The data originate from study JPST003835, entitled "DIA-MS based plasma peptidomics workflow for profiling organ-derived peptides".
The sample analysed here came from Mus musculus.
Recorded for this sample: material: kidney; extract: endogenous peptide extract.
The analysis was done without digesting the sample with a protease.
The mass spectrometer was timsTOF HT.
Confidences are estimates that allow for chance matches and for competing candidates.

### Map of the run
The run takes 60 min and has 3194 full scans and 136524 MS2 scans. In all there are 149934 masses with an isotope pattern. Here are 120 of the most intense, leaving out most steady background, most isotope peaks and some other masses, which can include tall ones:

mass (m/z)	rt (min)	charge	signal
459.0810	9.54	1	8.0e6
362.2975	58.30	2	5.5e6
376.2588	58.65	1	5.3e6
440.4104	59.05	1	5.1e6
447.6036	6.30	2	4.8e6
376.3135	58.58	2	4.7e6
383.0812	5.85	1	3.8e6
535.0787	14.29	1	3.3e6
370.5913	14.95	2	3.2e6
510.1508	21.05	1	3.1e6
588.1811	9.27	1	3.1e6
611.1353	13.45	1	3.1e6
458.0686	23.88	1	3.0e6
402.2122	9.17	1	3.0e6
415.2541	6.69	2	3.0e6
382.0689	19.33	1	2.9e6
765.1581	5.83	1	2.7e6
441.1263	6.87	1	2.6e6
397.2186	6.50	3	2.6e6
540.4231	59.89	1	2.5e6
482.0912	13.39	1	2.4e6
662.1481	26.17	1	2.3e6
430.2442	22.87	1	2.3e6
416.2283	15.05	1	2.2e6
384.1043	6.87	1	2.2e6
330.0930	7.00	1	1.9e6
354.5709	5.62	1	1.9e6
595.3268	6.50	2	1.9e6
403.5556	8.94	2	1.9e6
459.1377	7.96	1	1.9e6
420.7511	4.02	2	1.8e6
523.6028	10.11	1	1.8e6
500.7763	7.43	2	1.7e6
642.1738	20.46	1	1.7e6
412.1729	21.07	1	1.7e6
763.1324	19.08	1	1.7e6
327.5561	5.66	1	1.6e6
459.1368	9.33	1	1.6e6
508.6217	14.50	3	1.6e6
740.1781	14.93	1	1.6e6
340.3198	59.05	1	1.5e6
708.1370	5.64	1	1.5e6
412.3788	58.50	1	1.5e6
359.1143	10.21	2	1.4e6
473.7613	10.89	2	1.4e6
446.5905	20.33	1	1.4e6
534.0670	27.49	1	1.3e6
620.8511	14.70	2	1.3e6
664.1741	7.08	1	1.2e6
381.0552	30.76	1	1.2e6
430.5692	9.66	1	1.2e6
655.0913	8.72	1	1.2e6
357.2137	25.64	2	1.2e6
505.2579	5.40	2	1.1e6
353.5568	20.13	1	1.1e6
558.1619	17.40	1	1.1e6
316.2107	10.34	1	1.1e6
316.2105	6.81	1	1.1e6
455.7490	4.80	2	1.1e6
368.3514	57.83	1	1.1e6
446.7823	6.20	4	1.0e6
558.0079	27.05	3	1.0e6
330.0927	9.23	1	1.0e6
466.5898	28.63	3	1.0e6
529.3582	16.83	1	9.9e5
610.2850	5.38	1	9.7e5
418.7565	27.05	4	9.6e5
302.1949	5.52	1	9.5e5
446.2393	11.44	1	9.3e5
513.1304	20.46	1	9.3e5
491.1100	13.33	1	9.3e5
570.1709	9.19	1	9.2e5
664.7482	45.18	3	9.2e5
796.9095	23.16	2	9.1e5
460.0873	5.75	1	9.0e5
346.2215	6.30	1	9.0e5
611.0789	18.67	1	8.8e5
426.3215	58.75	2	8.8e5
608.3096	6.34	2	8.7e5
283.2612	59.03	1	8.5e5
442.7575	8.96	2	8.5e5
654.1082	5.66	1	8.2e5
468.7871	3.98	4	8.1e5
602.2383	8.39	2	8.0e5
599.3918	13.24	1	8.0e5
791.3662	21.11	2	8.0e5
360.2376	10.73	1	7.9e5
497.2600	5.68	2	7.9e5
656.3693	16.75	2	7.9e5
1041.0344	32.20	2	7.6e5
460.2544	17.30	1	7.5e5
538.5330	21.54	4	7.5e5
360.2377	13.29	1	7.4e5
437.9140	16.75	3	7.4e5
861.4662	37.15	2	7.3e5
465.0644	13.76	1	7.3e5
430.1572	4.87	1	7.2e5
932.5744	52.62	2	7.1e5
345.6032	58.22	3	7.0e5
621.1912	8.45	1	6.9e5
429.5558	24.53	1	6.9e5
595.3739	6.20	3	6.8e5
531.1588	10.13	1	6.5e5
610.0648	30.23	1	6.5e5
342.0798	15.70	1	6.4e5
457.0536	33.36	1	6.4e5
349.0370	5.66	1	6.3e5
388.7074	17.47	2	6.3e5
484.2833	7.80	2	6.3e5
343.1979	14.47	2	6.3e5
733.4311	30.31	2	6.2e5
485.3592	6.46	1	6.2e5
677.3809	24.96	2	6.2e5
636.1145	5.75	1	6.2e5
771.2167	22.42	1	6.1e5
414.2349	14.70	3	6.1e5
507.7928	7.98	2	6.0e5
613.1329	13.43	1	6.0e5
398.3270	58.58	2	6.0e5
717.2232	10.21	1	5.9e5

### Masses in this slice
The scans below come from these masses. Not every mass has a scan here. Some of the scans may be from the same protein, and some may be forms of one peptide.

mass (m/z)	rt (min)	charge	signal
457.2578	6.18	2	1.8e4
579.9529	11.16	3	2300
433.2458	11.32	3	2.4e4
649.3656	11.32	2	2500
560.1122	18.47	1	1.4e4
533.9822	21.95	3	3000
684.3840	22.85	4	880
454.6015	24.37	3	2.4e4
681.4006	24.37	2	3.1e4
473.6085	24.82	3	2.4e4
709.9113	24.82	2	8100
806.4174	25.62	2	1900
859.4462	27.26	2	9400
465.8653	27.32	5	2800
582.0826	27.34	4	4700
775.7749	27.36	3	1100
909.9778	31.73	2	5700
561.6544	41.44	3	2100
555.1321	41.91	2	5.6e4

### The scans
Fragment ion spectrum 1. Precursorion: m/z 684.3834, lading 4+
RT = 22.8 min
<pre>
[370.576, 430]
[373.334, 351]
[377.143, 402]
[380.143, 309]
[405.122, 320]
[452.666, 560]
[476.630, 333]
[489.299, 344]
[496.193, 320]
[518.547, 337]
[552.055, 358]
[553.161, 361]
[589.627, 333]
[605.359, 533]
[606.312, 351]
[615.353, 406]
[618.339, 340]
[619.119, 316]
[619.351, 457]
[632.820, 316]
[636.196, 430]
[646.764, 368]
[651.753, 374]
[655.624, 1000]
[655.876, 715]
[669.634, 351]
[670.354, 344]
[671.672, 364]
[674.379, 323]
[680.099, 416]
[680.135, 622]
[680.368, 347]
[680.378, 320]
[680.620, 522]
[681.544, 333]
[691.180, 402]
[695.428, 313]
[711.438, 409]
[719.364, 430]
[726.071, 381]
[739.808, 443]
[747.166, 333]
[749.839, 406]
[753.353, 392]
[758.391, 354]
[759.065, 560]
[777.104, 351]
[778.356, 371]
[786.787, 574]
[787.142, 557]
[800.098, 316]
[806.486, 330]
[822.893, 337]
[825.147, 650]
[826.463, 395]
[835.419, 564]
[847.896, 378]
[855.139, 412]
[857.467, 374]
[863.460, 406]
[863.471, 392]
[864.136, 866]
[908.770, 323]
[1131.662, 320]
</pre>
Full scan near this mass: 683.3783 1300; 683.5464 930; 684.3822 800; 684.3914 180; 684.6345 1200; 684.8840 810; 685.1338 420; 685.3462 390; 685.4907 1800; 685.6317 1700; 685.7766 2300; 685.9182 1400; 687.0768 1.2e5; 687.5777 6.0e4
Peptide: unknown

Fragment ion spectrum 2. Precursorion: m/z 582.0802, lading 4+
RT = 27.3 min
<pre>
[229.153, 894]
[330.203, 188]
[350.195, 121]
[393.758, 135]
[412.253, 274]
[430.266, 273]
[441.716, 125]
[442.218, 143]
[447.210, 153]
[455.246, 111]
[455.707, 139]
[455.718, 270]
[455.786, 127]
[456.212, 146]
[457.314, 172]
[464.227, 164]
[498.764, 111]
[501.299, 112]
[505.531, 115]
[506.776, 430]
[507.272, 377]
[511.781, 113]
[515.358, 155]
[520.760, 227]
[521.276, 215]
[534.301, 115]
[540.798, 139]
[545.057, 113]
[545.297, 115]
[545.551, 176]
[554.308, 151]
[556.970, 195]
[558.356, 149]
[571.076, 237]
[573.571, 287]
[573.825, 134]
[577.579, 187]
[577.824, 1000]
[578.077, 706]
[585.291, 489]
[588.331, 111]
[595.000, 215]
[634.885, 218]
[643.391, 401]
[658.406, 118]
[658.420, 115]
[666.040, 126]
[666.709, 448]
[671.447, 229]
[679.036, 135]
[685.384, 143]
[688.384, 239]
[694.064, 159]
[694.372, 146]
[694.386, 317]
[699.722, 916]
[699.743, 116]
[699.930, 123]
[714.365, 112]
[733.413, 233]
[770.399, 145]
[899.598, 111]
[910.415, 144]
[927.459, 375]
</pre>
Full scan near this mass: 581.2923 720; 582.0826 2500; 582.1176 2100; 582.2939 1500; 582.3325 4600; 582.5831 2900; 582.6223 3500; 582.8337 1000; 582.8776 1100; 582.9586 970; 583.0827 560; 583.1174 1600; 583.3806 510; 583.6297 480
Peptide: KMRYFSNIEEKIKLSKTPL
ID confidence: strong, 90%
Source protein: Iron-sulfur cluster co-chaperone protein HscB (Hscb, Q8K3A0)
Explained peaks: 229.15 y2; 330.20 y3; 658.42 y6; 393.76 y7^2; 899.60 y8; 643.39 y11^2; 699.93 y12^2; 927.46 b7; 464.23 b7^2; 585.29 b9^2; 770.40 b12^2; 666.04 b16^3; 699.72 b17^3; 634.89 y11-NH3^2; 910.42 b7-NH3; 455.72 b7-NH3^2; 577.58 p-H2O^4; 577.82 p-NH3^4; 430.27 int LSKT; 457.31 int KLSK; 578.08 p-NH3^4 isotope

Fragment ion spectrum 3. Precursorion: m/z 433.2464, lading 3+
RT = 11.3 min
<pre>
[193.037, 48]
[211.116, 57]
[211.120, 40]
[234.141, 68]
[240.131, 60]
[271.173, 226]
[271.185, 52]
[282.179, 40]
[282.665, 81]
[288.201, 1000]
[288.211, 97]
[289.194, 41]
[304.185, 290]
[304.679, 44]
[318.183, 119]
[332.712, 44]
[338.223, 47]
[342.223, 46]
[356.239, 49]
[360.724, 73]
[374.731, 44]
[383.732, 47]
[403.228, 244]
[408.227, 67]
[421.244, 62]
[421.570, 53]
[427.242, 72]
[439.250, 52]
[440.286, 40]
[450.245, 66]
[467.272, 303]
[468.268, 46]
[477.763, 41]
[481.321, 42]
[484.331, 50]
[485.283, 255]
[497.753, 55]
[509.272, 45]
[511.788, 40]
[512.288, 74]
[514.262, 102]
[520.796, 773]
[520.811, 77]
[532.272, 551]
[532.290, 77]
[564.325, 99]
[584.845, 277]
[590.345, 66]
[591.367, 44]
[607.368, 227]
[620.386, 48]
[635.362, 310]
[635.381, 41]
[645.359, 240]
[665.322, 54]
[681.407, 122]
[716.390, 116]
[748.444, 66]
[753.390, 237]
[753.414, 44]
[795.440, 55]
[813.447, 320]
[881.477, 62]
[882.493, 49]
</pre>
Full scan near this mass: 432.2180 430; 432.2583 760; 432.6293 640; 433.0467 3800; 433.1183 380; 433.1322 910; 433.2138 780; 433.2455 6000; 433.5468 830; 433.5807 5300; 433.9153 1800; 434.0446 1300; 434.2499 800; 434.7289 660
Peptide: EKARPALEDLR
ID confidence: very strong, 99%
Source protein: Apolipoprotein A-I (Apoa1, Q00623)
Explained peaks: 288.20 y2; 403.23 y3; 532.27 y4; 645.36 y5; 716.39 y6; 813.45 y7; 520.80 y9^2; 584.85 y10^2; 485.28 b4; 383.73 b7^2; 271.17 y2-NH3; 514.26 y4-H2O; 795.44 y7-H2O; 511.79 y9-H2O^2; 512.29 y9-NH3^2; 240.13 b2-H2O; 467.27 b4-H2O; 234.14 b4-H2O^2; 564.33 b5-H2O; 282.67 b5-H2O^2; 635.36 b6-H2O; 318.18 b6-H2O^2; 748.44 b7-H2O; 374.73 b7-H2O^2; 439.25 b8-H2O^2; 427.24 p-H2O^3; 282.18 int PAL; 356.24 int KAR

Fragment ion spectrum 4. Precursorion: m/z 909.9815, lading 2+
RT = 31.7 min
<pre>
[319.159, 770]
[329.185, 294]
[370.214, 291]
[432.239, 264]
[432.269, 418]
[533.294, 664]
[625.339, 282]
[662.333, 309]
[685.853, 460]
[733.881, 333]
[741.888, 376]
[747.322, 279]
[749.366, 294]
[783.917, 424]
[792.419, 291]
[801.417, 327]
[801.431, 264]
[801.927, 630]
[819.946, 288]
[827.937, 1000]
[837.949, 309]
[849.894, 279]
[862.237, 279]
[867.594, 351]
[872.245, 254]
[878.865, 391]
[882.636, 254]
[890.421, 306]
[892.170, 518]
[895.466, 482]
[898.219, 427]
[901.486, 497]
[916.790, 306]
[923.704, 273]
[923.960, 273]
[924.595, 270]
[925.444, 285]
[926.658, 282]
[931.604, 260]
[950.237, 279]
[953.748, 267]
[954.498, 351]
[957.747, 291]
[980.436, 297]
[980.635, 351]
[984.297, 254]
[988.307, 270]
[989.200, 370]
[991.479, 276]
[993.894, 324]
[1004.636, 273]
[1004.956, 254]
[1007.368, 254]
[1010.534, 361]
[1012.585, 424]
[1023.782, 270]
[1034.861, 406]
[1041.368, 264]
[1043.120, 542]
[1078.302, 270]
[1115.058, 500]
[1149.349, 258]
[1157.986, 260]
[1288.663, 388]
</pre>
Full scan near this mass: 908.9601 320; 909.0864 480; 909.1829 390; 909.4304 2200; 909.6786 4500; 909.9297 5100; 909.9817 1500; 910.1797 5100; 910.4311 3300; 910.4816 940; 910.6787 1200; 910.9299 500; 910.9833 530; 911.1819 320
Peptide: TQVQSVIDKASETLTAQ
ID confidence: strong, 90%
Source protein: Apolipoprotein A-I (Apoa1, Q00623)
Explained peaks: 319.16 y3; 432.24 y4; 533.29 y5; 662.33 y6; 749.37 y7; 329.19 b3; 801.42 b15^2; 625.34 b6-H2O; 685.85 b13-NH3^2; 741.89 b14-H2O^2; 792.42 b15-H2O^2; 827.94 b16-H2O^2

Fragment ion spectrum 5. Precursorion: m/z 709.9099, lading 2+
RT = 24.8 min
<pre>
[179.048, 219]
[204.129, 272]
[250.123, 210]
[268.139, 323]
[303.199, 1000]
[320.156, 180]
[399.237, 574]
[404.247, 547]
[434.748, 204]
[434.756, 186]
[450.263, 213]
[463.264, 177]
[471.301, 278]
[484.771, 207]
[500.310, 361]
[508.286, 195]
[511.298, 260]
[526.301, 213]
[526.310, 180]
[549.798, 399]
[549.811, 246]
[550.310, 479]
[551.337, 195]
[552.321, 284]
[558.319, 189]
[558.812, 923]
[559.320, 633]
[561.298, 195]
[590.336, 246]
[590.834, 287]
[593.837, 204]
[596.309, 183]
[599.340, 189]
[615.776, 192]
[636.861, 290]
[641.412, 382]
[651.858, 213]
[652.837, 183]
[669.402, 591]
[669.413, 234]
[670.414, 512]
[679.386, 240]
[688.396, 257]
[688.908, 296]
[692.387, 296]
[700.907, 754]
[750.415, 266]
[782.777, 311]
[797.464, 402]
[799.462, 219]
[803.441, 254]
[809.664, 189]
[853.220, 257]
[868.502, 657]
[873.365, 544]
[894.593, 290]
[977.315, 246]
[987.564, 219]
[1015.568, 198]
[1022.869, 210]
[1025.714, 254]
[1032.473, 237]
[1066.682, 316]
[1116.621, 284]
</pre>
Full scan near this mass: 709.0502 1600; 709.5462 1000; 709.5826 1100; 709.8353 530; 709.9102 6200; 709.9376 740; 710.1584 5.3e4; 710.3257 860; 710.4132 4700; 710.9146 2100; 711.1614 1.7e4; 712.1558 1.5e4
Peptide: GRAITGIQAFTVGK
ID confidence: strong, 90%
Source protein: Glutaryl-CoA dehydrogenase, mitochondrial (Gcdh, Q60759)
Explained peaks: 303.20 y3; 404.25 y4; 750.42 y7; 669.40 b7; 797.46 b8; 399.24 b8^2; 868.50 b9; 434.76 b9^2; 1015.57 b10; 508.29 b10^2; 1116.62 b11; 558.81 b11^2; 636.86 b13^2; 559.32 y11-NH3^2; 268.14 b3-NH3; 549.81 b11-H2O^2; 599.34 b12-H2O^2; 641.41 a7; 700.91 p-H2O^2

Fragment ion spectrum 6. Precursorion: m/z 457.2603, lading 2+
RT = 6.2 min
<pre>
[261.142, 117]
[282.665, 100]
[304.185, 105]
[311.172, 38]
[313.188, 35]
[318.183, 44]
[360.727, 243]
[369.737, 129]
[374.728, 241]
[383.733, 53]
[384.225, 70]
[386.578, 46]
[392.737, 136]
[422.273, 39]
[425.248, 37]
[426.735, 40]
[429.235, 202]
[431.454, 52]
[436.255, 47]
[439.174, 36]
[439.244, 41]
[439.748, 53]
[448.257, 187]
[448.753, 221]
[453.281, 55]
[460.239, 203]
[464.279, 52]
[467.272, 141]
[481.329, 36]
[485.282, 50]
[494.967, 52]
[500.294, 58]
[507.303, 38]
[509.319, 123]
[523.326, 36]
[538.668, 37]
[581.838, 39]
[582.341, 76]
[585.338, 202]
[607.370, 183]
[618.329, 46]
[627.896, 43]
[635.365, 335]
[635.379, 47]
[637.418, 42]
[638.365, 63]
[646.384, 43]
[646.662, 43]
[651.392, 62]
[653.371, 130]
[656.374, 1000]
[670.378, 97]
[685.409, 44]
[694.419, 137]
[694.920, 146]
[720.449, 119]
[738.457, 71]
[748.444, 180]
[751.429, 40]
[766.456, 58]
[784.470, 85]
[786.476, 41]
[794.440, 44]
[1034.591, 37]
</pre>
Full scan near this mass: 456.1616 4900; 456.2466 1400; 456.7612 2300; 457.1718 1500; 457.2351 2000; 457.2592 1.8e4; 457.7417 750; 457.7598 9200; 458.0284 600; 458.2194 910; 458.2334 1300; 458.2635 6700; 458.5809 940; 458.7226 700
Compared with scan 3, this peptide measures about 384.21 Da lighter. Shared peaks include scan 3's b4 and b7^2. Moved by the same mass, divided by the ion's charge: that scan's y5 to 261.14 (y2 here), y7 to 429.24 (y4 here), y10^2 to 392.74 (y7^2 here).
Peptide: EKARPALE
ID confidence: very strong, 99%
Source protein: Apolipoprotein A-I (Apoa1, Q00623)
Explained peaks: 261.14 y2; 429.24 y4; 585.34 y5; 656.37 y6; 784.47 y7; 392.74 y7^2; 485.28 b4; 582.34 b5; 653.37 b6; 766.46 b7; 383.73 b7^2; 638.37 y6-H2O; 384.23 y7-NH3^2; 311.17 b3-H2O; 467.27 b4-H2O; 282.67 b5-H2O^2; 635.37 b6-H2O; 318.18 b6-H2O^2; 748.44 b7-H2O; 374.73 b7-H2O^2; 448.26 p-H2O^2; 448.75 p-NH3^2

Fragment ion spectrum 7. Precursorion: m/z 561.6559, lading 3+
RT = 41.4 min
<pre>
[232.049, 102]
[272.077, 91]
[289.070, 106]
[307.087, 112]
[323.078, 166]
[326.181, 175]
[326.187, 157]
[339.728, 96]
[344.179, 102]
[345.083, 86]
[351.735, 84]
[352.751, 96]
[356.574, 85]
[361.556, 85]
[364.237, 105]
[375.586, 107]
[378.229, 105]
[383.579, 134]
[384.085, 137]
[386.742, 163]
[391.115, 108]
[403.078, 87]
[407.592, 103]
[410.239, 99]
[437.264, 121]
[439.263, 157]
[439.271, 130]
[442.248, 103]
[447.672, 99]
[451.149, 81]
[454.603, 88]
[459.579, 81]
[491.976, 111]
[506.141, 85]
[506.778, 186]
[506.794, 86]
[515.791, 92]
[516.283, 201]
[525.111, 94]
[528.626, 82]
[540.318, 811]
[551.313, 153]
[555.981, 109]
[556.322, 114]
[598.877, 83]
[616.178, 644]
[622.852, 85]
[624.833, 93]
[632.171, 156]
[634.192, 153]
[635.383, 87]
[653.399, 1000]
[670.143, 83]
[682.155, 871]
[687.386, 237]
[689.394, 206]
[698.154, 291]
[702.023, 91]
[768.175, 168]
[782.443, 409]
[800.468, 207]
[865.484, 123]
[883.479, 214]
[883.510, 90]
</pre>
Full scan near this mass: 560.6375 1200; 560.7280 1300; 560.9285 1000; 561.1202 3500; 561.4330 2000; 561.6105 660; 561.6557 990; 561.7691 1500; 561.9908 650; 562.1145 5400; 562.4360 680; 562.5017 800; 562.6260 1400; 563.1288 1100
Peptide: KKLADMLTEITLGLH
ID confidence: very strong, 99%
Source protein: Glutaryl-CoA dehydrogenase, mitochondrial (Gcdh, Q60759)
Explained peaks: 326.18 y3; 439.26 y4; 540.32 y5; 653.40 y6; 782.44 y7; 883.48 y8; 442.25 y8^2; 687.39 b6; 800.47 b7; 515.79 b9^2; 622.85 b11^2; 635.38 y6-H2O; 865.48 y8-H2O; 883.51 b8-H2O; 506.78 b9-H2O^2; 555.98 p-NH3^3; 344.18 int LTE

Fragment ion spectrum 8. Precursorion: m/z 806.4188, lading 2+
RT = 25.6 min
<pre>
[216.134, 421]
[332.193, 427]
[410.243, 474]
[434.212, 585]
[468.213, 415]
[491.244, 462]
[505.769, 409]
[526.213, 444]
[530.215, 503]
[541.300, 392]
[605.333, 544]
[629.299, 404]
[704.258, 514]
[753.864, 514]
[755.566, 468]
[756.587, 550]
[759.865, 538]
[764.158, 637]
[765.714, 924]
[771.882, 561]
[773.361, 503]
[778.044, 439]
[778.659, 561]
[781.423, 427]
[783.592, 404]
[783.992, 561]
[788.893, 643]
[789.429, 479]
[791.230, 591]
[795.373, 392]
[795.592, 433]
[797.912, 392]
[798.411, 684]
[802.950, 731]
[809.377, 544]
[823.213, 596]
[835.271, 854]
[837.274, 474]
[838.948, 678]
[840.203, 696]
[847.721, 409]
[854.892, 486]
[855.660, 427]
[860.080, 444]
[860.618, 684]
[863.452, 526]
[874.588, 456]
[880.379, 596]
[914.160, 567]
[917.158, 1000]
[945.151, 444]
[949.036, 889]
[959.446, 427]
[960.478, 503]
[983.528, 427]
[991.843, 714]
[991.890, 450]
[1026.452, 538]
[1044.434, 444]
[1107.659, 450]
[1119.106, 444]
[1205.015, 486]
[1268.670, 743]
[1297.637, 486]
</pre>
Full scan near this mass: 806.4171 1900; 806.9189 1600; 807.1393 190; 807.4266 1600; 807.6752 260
Peptide: SKVPEIEVTVEGPNN
ID confidence: strong, 90%
Source protein: General transcription factor II-I (Gtf2i, Q9ESZ8)
Explained peaks: 530.22 y5; 629.30 y6; 1297.64 y12; 216.13 b2; 541.30 b5; 983.53 b9; 1268.67 b12; 797.91 p-NH3^2; 798.41 p-NH3^2 isotope

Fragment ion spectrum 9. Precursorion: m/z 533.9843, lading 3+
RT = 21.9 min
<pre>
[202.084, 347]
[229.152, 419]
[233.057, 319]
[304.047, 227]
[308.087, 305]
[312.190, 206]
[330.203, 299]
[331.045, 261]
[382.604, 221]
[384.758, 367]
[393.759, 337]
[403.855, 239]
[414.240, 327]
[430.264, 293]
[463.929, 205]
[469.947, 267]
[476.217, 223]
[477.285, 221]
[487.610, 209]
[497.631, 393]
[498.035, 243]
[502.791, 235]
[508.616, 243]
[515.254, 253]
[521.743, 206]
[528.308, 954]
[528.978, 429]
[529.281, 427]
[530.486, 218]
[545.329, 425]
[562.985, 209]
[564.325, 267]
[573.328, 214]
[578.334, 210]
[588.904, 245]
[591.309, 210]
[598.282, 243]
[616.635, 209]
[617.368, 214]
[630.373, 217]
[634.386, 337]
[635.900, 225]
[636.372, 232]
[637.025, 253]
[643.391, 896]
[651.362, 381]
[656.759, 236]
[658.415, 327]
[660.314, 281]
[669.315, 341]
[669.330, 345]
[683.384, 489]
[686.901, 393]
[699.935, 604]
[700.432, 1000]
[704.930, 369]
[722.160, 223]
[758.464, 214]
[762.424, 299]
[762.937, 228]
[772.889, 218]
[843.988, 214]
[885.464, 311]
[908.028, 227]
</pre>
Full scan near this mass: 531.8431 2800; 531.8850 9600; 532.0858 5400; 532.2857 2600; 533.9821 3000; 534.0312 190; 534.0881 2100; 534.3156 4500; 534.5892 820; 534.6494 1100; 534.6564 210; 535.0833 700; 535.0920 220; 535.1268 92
Relative to scan 2, the neutral mass is about 725.36 Da lighter. Recurring here: scan 2's y2, y3, y6, y7^2, y11^2 and y12^2.
Peptide: SNIEEKIKLSKTPL
ID confidence: very strong, 99%
Source protein: Iron-sulfur cluster co-chaperone protein HscB (Hscb, Q8K3A0)
Explained peaks: 229.15 y2; 330.20 y3; 545.33 y5; 658.42 y6; 393.76 y7^2; 643.39 y11^2; 699.94 y12^2; 202.08 b2; 528.31 b9^2; 312.19 y3-H2O; 384.76 y7-H2O^2; 634.39 y11-H2O^2; 430.26 int LSKT; 700.43 y12^2 isotope

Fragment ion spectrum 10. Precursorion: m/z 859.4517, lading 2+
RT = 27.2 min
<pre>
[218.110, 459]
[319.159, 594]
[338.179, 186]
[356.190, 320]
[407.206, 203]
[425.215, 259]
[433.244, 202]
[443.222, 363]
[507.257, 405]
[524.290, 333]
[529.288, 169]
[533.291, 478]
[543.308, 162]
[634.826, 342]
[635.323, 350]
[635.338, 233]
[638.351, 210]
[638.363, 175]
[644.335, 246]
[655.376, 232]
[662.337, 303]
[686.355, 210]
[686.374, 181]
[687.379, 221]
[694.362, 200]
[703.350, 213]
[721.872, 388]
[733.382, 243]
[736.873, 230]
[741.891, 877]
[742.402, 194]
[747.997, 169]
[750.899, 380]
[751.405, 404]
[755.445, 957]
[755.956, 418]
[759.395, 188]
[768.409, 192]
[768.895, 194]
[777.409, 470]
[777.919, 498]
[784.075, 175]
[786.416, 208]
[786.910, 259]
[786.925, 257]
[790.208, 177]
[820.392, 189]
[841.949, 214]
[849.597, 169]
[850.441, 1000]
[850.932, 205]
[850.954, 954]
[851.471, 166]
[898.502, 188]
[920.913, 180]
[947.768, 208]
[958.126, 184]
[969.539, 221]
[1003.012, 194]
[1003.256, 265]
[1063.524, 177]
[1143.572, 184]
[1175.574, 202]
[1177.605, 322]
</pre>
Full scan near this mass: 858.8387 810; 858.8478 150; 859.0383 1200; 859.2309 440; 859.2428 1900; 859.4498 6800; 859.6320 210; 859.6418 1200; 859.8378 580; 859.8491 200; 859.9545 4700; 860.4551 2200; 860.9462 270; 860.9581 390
Against scan 4, the neutral mass is about 101.06 Da lighter. Shared peaks include scan 4's y3, y5 and y6. Moved by the same mass, divided by the ion's charge: that scan's b15^2 to 750.90 (b14^2 here).
Peptide: QVQSVIDKASETLTAQ
ID confidence: very strong, 99%
Source protein: Apolipoprotein A-I (Apoa1, Q00623)
Explained peaks: 218.11 y2; 319.16 y3; 533.29 y5; 662.34 y6; 820.39 y8; 1063.52 y10; 638.35 y12^2; 356.19 b3; 443.22 b4; 655.38 b6; 898.50 b8; 969.54 b9; 750.90 b14^2; 786.42 b15^2; 644.34 y6-H2O; 736.87 y14-H2O^2; 786.91 y15-NH3^2; 338.18 b3-H2O; 425.22 b4-H2O; 524.29 b5-H2O; 634.83 b12-H2O^2; 635.32 b12-NH3^2; 741.89 b14-H2O^2; 777.41 b15-H2O^2; 777.92 b15-NH3^2; 850.44 p-H2O^2; 850.93 p-NH3^2; 751.41 b14^2 isotope; 786.93 b15^2 isotope

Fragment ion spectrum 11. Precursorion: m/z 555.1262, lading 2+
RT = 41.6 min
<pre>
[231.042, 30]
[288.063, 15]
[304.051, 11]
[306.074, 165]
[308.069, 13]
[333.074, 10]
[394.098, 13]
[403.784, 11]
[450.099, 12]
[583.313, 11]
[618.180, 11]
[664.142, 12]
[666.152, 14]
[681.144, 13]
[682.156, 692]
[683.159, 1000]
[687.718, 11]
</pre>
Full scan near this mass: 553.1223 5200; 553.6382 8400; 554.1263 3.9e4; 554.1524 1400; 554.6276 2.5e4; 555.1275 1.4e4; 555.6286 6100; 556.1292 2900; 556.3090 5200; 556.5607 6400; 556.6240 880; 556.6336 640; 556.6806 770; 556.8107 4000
Peptide: not identified

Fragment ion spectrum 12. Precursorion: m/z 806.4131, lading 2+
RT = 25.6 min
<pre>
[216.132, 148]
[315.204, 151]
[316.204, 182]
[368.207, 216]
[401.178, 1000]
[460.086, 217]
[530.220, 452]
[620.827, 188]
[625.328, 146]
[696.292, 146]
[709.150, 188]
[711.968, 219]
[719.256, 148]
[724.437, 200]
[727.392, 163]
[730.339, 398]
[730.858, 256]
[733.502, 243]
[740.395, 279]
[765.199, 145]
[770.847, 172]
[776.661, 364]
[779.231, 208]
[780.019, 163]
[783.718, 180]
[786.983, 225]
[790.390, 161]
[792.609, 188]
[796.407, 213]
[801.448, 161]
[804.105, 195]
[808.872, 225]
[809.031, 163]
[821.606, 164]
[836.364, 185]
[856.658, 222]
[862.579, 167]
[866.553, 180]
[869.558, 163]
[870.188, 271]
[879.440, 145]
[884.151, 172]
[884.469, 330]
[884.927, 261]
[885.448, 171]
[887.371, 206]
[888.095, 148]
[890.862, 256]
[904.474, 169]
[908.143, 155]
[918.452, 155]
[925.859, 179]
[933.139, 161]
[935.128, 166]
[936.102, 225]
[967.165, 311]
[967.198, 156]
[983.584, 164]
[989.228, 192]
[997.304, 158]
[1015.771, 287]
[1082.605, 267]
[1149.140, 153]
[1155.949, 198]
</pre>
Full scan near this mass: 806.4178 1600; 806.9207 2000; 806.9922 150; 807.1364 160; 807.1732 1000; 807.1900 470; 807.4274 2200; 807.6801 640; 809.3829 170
Peptide: SKVPEIEVTVEGPNN
ID confidence: strong, 90%
Source protein: General transcription factor II-I (Gtf2i, Q9ESZ8)
Explained peaks: 401.18 y4; 530.22 y5; 730.34 y7; 216.13 b2; 315.20 b3; 1082.61 b10; 740.40 b14^2

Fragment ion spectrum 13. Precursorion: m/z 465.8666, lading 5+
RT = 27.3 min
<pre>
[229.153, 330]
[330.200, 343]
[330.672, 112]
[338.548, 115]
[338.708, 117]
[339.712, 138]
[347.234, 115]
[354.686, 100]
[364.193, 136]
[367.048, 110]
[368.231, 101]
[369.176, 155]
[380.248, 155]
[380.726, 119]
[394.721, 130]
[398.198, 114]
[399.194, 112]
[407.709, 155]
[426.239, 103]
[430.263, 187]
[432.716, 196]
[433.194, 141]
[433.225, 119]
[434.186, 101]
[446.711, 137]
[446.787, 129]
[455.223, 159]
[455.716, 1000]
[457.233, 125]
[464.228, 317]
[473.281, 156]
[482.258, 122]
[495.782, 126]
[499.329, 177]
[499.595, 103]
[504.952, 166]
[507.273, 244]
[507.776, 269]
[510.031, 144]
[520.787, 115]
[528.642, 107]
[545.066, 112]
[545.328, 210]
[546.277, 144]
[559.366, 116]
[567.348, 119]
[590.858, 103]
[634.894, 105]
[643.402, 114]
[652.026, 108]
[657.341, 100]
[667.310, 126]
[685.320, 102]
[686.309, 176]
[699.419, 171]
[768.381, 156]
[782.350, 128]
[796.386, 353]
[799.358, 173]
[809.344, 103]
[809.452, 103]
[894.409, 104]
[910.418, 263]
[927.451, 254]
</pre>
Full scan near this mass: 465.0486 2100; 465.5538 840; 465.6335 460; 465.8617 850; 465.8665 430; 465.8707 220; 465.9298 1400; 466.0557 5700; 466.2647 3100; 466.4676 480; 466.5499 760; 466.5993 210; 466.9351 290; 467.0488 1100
Same neutral mass as scan 2, at another charge and at about the same time. The peaks in common include scan 2's b7, b7^2, y2, y3 and y11^2.
Peptide: KMRYFSNIEEKIKLSKTPL
ID confidence: strong, 90%
Source protein: Iron-sulfur cluster co-chaperone protein HscB (Hscb, Q8K3A0)
Explained peaks: 229.15 y2; 330.20 y3; 545.33 y5; 643.40 y11^2; 927.45 b7; 464.23 b7^2; 354.69 b5-H2O^2; 796.39 b6-NH3; 398.20 b6-H2O^2; 910.42 b7-NH3; 455.22 b7-H2O^2; 455.72 b7-NH3^2; 430.26 int LSKT

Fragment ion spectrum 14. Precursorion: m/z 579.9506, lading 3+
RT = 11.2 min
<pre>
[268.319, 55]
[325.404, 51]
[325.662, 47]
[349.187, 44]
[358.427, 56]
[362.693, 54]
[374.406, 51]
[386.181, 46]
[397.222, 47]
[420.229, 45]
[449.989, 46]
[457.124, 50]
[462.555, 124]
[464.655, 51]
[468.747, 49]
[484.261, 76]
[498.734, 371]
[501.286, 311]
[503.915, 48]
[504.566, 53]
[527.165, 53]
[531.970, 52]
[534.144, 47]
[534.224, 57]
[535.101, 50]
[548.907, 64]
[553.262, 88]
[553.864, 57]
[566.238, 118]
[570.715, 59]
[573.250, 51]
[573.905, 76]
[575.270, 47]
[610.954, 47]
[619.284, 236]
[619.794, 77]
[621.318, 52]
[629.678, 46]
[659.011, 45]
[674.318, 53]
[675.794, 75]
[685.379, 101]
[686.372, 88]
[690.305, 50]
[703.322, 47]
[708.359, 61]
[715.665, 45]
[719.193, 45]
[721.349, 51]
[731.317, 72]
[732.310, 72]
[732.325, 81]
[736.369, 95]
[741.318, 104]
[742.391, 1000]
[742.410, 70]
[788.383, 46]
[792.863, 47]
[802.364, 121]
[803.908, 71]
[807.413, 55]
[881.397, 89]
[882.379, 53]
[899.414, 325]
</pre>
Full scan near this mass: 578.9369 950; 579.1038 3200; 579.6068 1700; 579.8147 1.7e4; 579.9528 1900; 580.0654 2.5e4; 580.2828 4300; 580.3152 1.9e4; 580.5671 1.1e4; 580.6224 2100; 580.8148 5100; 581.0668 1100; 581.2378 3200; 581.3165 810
Peptide: KMLQPSGPPADKPEEN
ID confidence: strong, 90%
Source protein: Splicing factor 3B subunit 5 (Sf3b5, Q923D4)
Explained peaks: 731.32 y6; 802.36 y7; 899.41 y8; 498.73 y9^2; 619.28 y12^2; 501.29 b4; 685.38 b6; 742.39 b7; 420.23 b8^2; 468.75 b9^2; 881.40 y8-H2O; 882.38 y8-NH3; 674.32 y13-H2O^2; 484.26 b4-NH3; 362.69 b7-H2O^2; 553.26 b11-NH3^2

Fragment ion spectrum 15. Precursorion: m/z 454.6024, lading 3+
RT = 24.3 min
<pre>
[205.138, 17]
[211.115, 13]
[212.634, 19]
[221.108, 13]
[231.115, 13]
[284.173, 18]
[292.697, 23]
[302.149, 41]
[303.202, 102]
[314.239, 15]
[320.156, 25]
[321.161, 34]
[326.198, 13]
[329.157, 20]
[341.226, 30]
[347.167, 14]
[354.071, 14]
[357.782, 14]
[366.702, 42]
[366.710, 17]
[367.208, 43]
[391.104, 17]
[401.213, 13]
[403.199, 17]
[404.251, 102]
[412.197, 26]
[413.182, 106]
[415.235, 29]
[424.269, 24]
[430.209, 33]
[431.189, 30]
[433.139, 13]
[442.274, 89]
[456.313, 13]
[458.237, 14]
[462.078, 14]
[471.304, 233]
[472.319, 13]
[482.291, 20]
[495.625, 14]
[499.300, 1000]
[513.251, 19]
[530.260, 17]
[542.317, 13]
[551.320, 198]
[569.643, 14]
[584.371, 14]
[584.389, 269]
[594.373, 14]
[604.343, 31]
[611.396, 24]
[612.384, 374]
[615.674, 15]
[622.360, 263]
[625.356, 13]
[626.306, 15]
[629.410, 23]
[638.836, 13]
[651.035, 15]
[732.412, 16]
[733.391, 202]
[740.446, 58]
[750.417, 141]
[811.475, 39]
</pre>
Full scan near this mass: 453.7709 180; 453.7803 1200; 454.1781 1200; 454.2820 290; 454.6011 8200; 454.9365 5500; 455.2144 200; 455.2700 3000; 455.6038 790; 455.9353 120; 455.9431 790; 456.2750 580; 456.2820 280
Relative to scan 5, the neutral mass is about 57.02 Da lighter. The peaks in common include that scan's y3, y4 and y7. Moved by the same mass: that scan's b7 to 612.38 (b6 here), b8 to 740.45 (b7 here), b9 to 811.48 (b8 here).
Peptide: RAITGIQAFTVGK
ID confidence: very strong, 99%
Source protein: Glutaryl-CoA dehydrogenase, mitochondrial (Gcdh, Q60759)
Explained peaks: 303.20 y3; 404.25 y4; 551.32 y5; 622.36 y6; 750.42 y7; 341.23 b3; 442.27 b4; 499.30 b5; 612.38 b6; 740.45 b7; 811.48 b8; 604.34 y6-H2O; 732.41 y7-H2O; 733.39 y7-NH3; 366.70 y7-H2O^2; 211.12 b2-NH3; 424.27 b4-H2O; 212.63 b4-H2O^2; 594.37 b6-H2O; 471.30 a5; 584.39 a6

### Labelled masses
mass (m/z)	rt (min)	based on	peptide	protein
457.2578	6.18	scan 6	EKARPALE	Apoa1
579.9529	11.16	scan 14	KMLQPSGPPADKPEEN	Sf3b5
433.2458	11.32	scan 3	EKARPALEDLR	Apoa1
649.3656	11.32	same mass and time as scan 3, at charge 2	EKARPALEDLR	Apoa1
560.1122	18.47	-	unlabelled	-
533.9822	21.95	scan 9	SNIEEKIKLSKTPL	Hscb
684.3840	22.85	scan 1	unlabelled	-
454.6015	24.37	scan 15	RAITGIQAFTVGK	Gcdh
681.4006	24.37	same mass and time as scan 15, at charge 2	RAITGIQAFTVGK	Gcdh
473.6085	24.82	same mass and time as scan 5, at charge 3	GRAITGIQAFTVGK	Gcdh
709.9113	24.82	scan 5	GRAITGIQAFTVGK	Gcdh
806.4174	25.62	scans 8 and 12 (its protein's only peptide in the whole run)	SKVPEIEVTVEGPNN	Gtf2i (rests on one peptide)
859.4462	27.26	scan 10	QVQSVIDKASETLTAQ	Apoa1
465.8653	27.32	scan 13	KMRYFSNIEEKIKLSKTPL	Hscb
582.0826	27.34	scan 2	KMRYFSNIEEKIKLSKTPL	Hscb
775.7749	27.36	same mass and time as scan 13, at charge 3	KMRYFSNIEEKIKLSKTPL	Hscb
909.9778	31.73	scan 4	TQVQSVIDKASETLTAQ	Apoa1
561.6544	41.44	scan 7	KKLADMLTEITLGLH	Gcdh
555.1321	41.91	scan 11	unlabelled	-

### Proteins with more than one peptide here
- Scans 2, 9 and 13: 2 peptides of Iron-sulfur cluster co-chaperone protein HscB (Hscb, Q8K3A0). These scans cover residues 216-234 of its 234 residues.
- Scans 3, 4, 6 and 10: 4 peptides of Apolipoprotein A-I (Apoa1, Q00623). These scans cover residues 226-236 and 248-264 of its 264 residues.
- Scans 5, 7 and 15: 3 peptides of Glutaryl-CoA dehydrogenase, mitochondrial (Gcdh, Q60759). These scans cover residues 334-348 and 425-438 of its 438 residues.